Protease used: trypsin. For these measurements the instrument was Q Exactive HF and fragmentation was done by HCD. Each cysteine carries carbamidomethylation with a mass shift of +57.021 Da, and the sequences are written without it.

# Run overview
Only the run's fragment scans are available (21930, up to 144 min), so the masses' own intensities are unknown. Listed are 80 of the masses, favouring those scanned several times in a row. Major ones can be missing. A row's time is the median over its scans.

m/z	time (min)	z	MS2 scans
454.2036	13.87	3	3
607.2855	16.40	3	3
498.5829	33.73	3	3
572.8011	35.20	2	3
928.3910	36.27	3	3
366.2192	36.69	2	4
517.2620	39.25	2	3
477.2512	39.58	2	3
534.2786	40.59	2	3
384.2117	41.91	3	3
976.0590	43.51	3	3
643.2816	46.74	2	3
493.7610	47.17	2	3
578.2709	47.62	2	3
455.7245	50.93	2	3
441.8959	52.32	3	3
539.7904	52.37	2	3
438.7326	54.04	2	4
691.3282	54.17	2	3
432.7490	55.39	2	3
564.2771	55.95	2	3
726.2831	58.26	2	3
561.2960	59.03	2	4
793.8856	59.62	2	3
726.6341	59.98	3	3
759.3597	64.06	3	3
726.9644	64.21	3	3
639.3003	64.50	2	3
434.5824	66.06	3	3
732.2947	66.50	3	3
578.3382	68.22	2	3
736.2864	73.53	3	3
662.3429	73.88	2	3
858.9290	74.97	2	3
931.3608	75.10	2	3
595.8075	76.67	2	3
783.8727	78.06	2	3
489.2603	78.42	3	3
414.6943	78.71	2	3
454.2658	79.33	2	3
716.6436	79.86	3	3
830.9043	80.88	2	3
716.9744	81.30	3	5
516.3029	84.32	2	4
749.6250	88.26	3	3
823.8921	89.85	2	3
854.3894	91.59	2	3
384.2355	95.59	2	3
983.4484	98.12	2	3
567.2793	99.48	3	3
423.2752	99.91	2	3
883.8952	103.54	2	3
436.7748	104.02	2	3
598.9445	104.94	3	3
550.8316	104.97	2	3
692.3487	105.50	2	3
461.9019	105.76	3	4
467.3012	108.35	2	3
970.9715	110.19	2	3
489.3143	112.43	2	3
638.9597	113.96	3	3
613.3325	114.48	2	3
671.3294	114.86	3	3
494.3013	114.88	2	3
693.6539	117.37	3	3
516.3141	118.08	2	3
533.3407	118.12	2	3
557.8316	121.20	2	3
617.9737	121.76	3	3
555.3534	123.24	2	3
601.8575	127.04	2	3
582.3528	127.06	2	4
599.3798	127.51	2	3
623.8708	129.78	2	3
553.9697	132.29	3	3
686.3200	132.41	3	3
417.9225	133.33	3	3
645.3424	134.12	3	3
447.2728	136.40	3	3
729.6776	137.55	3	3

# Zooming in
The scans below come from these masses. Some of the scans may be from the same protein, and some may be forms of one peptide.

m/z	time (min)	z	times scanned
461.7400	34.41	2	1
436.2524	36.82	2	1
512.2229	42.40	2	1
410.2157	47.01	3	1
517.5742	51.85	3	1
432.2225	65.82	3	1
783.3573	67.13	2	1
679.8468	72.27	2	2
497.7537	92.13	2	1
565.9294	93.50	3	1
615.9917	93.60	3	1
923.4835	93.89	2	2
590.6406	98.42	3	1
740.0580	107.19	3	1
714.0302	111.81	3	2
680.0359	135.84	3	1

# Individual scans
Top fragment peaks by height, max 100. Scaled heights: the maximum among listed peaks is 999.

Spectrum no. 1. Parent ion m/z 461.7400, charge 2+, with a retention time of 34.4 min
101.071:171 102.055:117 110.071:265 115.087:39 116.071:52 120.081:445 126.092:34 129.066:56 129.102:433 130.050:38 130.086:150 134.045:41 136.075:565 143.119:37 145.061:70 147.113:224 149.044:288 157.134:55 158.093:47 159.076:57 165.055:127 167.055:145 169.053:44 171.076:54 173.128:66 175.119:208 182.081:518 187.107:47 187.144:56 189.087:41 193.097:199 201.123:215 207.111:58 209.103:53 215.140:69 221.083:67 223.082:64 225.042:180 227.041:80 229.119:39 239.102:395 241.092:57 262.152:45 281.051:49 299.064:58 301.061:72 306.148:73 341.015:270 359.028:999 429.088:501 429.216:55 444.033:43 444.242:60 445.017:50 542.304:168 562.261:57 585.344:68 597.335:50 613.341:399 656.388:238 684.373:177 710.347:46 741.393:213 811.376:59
Candidate: RNTGLAAGY
Estimated confidence: almost certain, 99%
Peak assignments:
182.081	y1
239.102	y2
429.216	b4
542.304	b5
613.341	b6
684.373	b7
741.393	b8
585.344	a6
136.075	imm. Y

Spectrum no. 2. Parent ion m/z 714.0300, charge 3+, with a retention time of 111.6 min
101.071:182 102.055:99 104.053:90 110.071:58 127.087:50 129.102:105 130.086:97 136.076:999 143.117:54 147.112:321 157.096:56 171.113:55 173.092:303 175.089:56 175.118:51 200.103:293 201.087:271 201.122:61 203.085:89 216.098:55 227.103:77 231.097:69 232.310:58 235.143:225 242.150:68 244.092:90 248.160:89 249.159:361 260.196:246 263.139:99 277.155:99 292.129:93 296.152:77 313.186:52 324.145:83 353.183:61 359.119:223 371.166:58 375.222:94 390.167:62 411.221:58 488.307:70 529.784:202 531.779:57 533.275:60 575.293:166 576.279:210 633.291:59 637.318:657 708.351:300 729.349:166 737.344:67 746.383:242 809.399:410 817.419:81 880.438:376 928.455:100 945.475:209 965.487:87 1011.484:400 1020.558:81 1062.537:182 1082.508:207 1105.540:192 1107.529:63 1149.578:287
Candidate: VYNQAGIAQIAMATAPEYTK
Estimated confidence: almost certain, 99%
Peak assignments:
147.112	y1
248.160	y2
411.221	y3
637.318	y5
708.351	y6
809.399	y7
880.438	y8
1011.484	y9
1082.508	y10
263.139	b2
576.279	b5
633.291	b6
746.383	b7
817.419	b8
945.475	b9
129.102	y1-H2O
130.086	y1-NH3
729.349	b7-NH3
928.455	b9-NH3
235.143	a2
143.117	internal GI-CO
171.113	internal GI
173.092	internal AT
175.089	internal AM-CO
200.103	internal QA
203.085	internal AM
227.103	internal PE
242.150	internal QI
313.186	internal IAQ
371.166	internal NQAG
390.167	internal PEY
101.071	imm. Q
102.055	imm. E
104.053	imm. M
136.076	imm. Y

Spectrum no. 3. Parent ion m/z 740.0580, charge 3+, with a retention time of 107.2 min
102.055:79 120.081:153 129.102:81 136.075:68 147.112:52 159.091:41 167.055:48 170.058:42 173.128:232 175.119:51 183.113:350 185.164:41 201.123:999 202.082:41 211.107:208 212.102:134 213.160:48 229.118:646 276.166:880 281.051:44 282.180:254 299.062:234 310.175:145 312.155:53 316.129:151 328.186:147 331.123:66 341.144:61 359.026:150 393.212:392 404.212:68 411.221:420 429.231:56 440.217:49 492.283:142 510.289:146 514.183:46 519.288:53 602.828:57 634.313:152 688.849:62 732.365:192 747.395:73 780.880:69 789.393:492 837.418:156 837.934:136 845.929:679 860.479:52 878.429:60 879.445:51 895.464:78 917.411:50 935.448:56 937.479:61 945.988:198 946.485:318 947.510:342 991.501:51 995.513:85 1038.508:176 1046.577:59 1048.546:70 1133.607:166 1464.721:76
Candidate: EVVTVLNSGDASVTLIDKDSR
Estimated confidence: almost certain, 99%
Peak assignments:
175.119	y1
947.510	y8
1046.577	y9
1133.607	y10
602.828	y11^2
688.849	y13^2
732.365	y14^2
789.393	y15^2
845.929	y16^2
895.464	y17^2
945.988	y18^2
995.513	y19^2
229.118	b2
328.186	b3
429.231	b4
780.880	y15-NH3^2
837.418	y16-NH3^2
937.479	y18-NH3^2
211.107	b2-H2O
310.175	b3-H2O
411.221	b4-H2O
510.289	b5-H2O
102.055	a1
201.123	a2
185.164	internal VL-CO
202.082	internal NS
213.160	internal VL
331.123	internal SGDA
946.485	y18^2 M+1

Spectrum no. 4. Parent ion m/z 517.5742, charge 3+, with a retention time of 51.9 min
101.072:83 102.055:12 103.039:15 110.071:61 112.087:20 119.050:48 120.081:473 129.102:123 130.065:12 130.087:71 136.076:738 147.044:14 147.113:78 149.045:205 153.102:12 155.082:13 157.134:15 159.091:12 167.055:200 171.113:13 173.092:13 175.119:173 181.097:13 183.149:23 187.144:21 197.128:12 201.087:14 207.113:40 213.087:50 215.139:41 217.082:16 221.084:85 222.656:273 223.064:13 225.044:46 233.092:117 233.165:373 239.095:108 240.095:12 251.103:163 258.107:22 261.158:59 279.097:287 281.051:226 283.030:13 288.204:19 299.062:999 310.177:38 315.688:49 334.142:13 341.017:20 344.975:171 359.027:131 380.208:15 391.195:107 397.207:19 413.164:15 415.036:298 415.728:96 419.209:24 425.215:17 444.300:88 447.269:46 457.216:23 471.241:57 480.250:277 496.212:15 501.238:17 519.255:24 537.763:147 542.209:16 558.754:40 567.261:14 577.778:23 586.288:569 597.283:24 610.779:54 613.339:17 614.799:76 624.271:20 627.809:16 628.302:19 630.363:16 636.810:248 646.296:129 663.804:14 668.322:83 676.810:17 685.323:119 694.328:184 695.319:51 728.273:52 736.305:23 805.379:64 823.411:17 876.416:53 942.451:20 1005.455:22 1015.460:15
Candidate: YDTPDEAEADVR[Methyl]R
Estimated confidence: highly likely, 85%
Peak assignments:
175.119	y1
444.300	y3
222.656	y3^2
630.363	y5
315.688	y5^2
380.208	y6^2
415.728	y7^2
480.250	y8^2
537.763	y9^2
586.288	y10^2
391.195	y10^3
636.810	y11^2
694.328	y12^2
279.097	b2
613.339	y5-NH3
471.241	y8-H2O^2
577.778	y10-NH3^2
627.809	y11-H2O^2
628.302	y11-NH3^2
685.323	y12-H2O^2
251.103	a2
413.164	internal PDEA
542.209	internal PDEAE
102.055	imm. E
112.087	imm. R-NH3
136.076	imm. Y

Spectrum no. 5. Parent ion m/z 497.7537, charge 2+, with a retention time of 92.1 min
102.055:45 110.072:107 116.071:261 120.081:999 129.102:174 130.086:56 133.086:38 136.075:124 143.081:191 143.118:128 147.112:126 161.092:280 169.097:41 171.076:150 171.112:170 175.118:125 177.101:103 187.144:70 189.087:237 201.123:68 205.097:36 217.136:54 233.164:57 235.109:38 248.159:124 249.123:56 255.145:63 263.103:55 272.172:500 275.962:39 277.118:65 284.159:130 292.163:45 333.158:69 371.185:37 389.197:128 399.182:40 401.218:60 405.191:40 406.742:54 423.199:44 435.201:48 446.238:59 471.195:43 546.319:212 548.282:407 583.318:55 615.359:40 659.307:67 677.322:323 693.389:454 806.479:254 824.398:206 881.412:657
Candidate: IGFEFEPR
Estimated confidence: almost certain, 99%
Peak assignments:
175.118	y1
272.172	y2
401.218	y3
548.282	y4
677.322	y5
824.398	y6
881.412	y7
171.112	b2
255.145	y2-NH3
659.307	y5-H2O
143.118	a2
177.101	internal GF-CO
205.097	internal GF
249.123	internal FE-CO
277.118	internal FE
102.055	imm. E
120.081	imm. F

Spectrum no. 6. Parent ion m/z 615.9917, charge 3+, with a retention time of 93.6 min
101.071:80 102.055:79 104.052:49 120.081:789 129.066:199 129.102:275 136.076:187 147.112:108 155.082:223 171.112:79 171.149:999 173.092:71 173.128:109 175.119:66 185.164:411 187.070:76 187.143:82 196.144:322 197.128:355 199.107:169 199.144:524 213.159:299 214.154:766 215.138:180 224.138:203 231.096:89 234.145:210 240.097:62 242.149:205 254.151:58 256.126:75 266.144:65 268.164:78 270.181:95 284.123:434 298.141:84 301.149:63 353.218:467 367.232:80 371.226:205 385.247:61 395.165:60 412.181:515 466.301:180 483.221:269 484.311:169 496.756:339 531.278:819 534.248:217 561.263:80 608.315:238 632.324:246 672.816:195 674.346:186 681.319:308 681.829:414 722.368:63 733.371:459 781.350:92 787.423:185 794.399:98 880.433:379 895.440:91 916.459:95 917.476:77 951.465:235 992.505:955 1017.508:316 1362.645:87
Candidate: IVATIPGDQAFTTPAESK
Estimated confidence: almost certain, 99%
Peak assignments:
147.112	y1
234.145	y2
531.278	y5
266.144	y5^2
632.324	y6
733.371	y7
880.433	y8
951.465	y9
213.159	b2
385.247	b4
129.102	y1-H2O
173.092	y3-H2O^2
722.368	y14-H2O^2
367.232	b4-H2O
185.164	a2
268.164	internal IPG
298.141	internal PAE
101.071	imm. Q
102.055	imm. E
120.081	imm. F

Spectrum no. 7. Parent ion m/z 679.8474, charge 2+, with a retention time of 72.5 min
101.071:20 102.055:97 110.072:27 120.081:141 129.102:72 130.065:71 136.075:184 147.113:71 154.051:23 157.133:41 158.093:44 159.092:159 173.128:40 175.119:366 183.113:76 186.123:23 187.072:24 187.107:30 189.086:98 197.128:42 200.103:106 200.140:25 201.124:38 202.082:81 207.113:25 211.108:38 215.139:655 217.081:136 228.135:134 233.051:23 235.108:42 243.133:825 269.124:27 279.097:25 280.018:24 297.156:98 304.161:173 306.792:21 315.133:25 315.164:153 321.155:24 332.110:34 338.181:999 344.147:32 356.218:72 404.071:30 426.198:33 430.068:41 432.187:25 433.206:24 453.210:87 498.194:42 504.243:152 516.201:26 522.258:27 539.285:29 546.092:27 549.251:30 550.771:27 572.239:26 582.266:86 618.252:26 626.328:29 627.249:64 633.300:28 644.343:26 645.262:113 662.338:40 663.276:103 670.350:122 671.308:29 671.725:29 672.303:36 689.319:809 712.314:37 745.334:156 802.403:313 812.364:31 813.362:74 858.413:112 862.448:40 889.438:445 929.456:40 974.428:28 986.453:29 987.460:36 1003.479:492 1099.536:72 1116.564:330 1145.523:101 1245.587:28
Candidate: LELNSLGQAEER
Estimated confidence: almost certain, 99%
Peak assignments:
175.119	y1
304.161	y2
433.206	y3
504.243	y4
689.319	y6
802.403	y7
889.438	y8
1003.479	y9
1116.564	y10
243.133	b2
356.218	b3
158.093	y1-NH3
671.308	y6-H2O
986.453	y9-NH3
1099.536	y10-NH3
539.285	b5-H2O
215.139	a2
173.128	internal SL-CO
183.113	internal SL-H2O
200.103	internal QA
200.140	internal LN-CO
201.124	internal SL
202.082	internal NS
228.135	internal LN
297.156	internal LNS-H2O
315.164	internal LNS
101.071	imm. Q
102.055	imm. E
987.460	y9-NH3 M+1

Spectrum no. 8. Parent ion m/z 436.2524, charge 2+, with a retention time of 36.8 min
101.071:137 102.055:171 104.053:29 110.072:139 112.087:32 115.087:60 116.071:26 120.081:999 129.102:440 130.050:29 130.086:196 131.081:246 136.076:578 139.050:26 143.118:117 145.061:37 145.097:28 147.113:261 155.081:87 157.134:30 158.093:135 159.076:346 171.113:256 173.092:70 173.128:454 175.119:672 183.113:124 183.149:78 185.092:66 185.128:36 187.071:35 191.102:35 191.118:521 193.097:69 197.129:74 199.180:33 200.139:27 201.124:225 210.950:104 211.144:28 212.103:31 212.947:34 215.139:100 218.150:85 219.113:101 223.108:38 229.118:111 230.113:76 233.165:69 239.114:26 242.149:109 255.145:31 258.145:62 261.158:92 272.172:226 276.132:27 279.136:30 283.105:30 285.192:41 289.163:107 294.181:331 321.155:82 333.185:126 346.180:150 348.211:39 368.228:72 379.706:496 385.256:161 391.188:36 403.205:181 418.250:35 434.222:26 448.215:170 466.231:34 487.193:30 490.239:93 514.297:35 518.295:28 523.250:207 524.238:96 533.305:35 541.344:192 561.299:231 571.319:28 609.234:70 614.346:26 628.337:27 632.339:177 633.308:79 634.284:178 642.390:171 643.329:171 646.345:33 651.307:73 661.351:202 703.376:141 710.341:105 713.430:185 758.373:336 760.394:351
Candidate: SAATGVPLR
Estimated confidence: more likely than not, 65%
Peak assignments:
175.119	y1
385.256	y3
541.344	y5
642.390	y6
713.430	y7
159.076	b2
230.113	b3
158.093	y1-NH3
368.228	y3-NH3
348.211	y7-H2O^2
212.103	b3-H2O
131.081	a2
112.087	imm. R-NH3

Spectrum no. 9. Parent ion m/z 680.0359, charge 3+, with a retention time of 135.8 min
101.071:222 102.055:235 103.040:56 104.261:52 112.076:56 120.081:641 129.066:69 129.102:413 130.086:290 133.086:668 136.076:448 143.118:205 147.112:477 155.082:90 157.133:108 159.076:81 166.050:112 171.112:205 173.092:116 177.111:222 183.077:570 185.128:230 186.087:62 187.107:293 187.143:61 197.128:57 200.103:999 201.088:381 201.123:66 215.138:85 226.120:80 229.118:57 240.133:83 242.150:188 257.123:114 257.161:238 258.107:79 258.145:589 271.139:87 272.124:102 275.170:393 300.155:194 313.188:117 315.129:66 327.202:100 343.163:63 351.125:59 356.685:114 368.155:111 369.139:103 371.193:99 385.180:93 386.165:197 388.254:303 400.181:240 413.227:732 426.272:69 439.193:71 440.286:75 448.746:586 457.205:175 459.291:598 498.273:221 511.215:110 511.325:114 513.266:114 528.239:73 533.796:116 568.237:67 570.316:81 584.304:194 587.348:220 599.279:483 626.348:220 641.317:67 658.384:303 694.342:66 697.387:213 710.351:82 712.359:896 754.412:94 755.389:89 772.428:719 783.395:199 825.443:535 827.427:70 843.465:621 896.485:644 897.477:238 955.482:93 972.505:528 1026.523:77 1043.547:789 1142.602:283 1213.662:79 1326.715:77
Candidate: AQGEAAAILAVAEANAQAIQK
Estimated confidence: almost certain, 99%
Peak assignments:
147.112	y1
275.170	y2
388.254	y3
459.291	y4
587.348	y5
658.384	y6
772.428	y7
843.465	y8
972.505	y9
1043.547	y10
1142.602	y11
1213.662	y12
200.103	b2
257.123	b3
386.165	b4
457.205	b5
528.239	b6
599.279	b7
712.359	b8
825.443	b9
896.485	b10
129.102	y1-H2O
130.086	y1-NH3
257.161	y2-H2O
258.145	y2-NH3
570.316	y5-NH3
955.482	y9-NH3
1026.523	y10-NH3
513.266	y10-H2O^2
183.077	b2-NH3
368.155	b4-H2O
369.139	b4-NH3
439.193	b5-H2O
511.215	b6-NH3
694.342	b8-H2O
143.118	internal AV-CO
157.133	internal AI-CO
171.112	internal AV
173.092	internal EA-CO
185.128	internal AI
186.087	internal QG
201.088	internal EA
242.150	internal IQ
258.107	internal GEA
271.139	internal AQA
272.124	internal EAA
300.155	internal VAE
313.188	internal QAI
315.129	internal QGE
327.202	internal AAAI
371.193	internal AVAE
385.180	internal ANAQ
101.071	imm. Q
102.055	imm. E

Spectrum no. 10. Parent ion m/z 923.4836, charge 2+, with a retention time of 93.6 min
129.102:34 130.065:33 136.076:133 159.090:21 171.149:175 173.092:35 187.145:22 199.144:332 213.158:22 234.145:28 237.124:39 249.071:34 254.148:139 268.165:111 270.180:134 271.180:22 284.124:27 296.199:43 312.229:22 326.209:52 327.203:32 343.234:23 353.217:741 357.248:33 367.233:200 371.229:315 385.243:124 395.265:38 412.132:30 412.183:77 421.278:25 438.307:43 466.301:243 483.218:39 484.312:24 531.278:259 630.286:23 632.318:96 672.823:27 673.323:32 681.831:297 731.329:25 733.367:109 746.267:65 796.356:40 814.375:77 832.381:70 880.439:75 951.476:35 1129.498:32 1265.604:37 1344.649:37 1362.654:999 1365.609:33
Same neutral mass as scan 6, at another charge and at about the same time. Shared peaks include that scan's b2, b4, y2, y5, y6, y7, y8 and y9.
Candidate: IVATIPGDQAFTTPAESK
Estimated confidence: highly likely, 90%
Peak assignments:
234.145	y2
531.278	y5
632.318	y6
733.367	y7
880.439	y8
951.476	y9
213.158	b2
385.243	b4
129.102	y1-H2O
367.233	b4-H2O
357.248	a4

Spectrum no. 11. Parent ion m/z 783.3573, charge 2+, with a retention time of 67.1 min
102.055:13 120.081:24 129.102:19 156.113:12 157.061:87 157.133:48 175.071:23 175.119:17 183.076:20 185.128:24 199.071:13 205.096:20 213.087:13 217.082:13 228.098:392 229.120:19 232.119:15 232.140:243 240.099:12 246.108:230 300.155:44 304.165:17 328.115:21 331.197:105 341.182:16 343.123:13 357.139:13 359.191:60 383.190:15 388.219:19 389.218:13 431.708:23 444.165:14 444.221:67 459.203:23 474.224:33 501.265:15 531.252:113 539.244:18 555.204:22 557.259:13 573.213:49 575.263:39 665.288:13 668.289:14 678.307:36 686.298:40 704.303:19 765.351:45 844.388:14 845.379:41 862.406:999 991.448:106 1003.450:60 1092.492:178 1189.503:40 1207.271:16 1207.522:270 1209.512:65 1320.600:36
Candidate: SSAIDTEPSFSPDGR
Estimated confidence: almost certain, 99%
Peak assignments:
175.119	y1
232.140	y2
444.221	y4
531.252	y5
765.351	y7
862.406	y8
431.708	y8^2
991.448	y9
1092.492	y10
1207.522	y11
1320.600	y12
175.071	b2
246.108	b3
359.191	b4
474.224	b5
575.263	b6
704.303	b7
844.388	y8-H2O
845.379	y8-NH3
1189.503	y11-H2O
157.061	b2-H2O
228.098	b3-H2O
341.182	b4-H2O
557.259	b6-H2O
686.298	b7-H2O
331.197	a4
157.133	internal AI-CO
185.128	internal AI
199.071	internal DT-H2O
213.087	internal PD
217.082	internal DT
229.120	internal ID
300.155	internal AID
357.139	internal SPDG
102.055	imm. E
120.081	imm. F

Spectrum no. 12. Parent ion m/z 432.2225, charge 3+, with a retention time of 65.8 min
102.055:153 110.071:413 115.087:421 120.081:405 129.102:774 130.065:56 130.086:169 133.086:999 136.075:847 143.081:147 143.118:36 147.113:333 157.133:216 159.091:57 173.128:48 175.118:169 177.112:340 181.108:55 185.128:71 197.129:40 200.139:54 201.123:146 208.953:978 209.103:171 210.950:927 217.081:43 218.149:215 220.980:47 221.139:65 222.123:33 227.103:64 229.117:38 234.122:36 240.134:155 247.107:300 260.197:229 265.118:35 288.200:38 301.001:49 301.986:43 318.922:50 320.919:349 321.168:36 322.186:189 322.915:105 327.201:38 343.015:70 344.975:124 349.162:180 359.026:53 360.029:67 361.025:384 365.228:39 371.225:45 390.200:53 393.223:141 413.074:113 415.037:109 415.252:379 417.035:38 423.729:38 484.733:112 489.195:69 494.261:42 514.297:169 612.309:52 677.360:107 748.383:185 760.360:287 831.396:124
Candidate: AAAIHAPWSGDAK
Estimated confidence: almost certain, 99%
Peak assignments:
147.113	y1
218.149	y2
390.200	y4
760.360	y7
831.396	y8
484.733	y9^2
612.309	y12^2
143.081	b2
327.201	b4
129.102	y1-H2O
130.086	y1-NH3
200.139	y2-H2O
201.123	y2-NH3
115.087	a2
110.071	imm. H
159.091	imm. W

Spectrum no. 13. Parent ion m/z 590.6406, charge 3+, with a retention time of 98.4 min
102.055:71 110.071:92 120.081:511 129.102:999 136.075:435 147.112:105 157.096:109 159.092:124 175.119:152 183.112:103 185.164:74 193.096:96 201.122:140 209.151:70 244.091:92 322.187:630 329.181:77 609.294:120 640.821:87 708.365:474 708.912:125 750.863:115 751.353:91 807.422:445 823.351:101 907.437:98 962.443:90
Candidate: GVLGYTEDKVVATDFR
Estimated confidence: almost certain, 99%
Peak assignments:
175.119	y1
322.187	y2
609.294	y5
708.365	y6
807.422	y7
640.821	y11^2
750.863	y13^2
157.096	b2
129.102	a2
102.055	imm. E
120.081	imm. F
136.075	imm. Y

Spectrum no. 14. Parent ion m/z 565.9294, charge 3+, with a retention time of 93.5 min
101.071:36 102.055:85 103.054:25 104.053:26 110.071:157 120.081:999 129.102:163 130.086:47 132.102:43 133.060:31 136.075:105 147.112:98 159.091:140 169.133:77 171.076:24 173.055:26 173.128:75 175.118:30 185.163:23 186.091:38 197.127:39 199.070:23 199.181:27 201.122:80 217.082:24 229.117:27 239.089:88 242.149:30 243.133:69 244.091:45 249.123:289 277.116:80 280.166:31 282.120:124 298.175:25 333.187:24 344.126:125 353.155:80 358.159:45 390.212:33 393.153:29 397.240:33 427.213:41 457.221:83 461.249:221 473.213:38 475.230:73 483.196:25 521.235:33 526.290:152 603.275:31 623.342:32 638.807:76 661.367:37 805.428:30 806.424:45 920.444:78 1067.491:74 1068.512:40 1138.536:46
Candidate: FESGHAFDGSSIAGWK
Estimated confidence: almost certain, 99%
Peak assignments:
147.112	y1
333.187	y2
390.212	y3
461.249	y4
661.367	y6
805.428	y8
920.444	y9
1138.536	y11
277.116	b2
129.102	y1-H2O
130.086	y1-NH3
249.123	a2
173.055	internal DG
173.128	internal SI-CO
199.070	internal ES-H2O
201.122	internal SI
217.082	internal ES
242.149	internal IAG
282.120	internal SGH
353.155	internal SGHA
102.055	imm. E
110.071	imm. H
120.081	imm. F
159.091	imm. W

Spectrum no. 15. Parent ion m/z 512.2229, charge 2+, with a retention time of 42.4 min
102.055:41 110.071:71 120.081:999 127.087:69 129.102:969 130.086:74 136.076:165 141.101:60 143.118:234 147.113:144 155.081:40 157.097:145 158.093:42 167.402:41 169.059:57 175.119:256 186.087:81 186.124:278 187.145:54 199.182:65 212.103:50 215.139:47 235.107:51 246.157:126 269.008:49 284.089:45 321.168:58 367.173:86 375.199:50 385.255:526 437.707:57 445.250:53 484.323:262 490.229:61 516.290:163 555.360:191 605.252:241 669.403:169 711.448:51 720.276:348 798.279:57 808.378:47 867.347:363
Candidate: GVFDDDEAR
Estimated confidence: almost certain, 99%
Peak assignments:
175.119	y1
246.157	y2
375.199	y3
490.229	y4
605.252	y5
720.276	y6
867.347	y7
157.097	b2
158.093	y1-NH3
129.102	a2
102.055	imm. E
120.081	imm. F

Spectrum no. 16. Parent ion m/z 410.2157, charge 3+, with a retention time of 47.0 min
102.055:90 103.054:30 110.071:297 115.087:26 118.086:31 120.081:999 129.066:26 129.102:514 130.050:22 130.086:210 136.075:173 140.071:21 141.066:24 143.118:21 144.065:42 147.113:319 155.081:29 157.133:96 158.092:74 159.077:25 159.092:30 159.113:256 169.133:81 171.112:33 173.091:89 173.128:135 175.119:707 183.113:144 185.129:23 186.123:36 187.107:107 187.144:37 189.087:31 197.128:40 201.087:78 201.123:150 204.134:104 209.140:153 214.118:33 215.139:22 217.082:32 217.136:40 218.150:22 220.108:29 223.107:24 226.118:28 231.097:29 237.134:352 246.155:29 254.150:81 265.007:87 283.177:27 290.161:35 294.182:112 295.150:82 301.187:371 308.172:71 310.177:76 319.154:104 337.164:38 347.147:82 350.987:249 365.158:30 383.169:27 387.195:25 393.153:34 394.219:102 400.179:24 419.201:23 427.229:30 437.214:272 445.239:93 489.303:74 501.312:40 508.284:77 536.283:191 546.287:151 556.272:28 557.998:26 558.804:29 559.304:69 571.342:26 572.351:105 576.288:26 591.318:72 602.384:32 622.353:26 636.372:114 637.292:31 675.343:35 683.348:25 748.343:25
Candidate: HVAEVFTGSPGK
Estimated confidence: almost certain, 99%
Peak assignments:
147.113	y1
204.134	y2
301.187	y3
445.239	y5
546.287	y6
237.134	b2
308.172	b3
437.214	b4
536.283	b5
683.348	b6
129.102	y1-H2O
130.086	y1-NH3
186.123	y2-H2O
187.107	y2-NH3
283.177	y3-H2O
427.229	y5-H2O
214.118	y5-H2O^2
675.343	y7-H2O
290.161	b3-H2O
419.201	b4-H2O
209.140	a2
508.284	a5
141.066	internal TG-H2O
143.118	internal VA-CO
155.081	internal PG
159.077	internal TG
171.112	internal VA
173.091	internal AE-CO
201.087	internal AE
102.055	imm. E
110.071	imm. H
120.081	imm. F

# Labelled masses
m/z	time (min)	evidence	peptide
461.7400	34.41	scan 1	RNTGLAAGY
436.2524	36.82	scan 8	SAATGVPLR (uncertain)
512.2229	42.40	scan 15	GVFDDDEAR
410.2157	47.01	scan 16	HVAEVFTGSPGK
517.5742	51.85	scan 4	YDTPDEAEADVR[Methyl]R
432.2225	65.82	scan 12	AAAIHAPWSGDAK
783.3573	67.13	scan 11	SSAIDTEPSFSPDGR
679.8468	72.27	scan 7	LELNSLGQAEER
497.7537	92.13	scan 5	IGFEFEPR
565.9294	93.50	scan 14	FESGHAFDGSSIAGWK
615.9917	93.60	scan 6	IVATIPGDQAFTTPAESK
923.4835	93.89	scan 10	IVATIPGDQAFTTPAESK
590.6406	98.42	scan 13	GVLGYTEDKVVATDFR
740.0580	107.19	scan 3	EVVTVLNSGDASVTLIDKDSR
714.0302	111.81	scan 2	VYNQAGIAQIAMATAPEYTK
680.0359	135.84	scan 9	AQGEAAAILAVAEANAQAIQK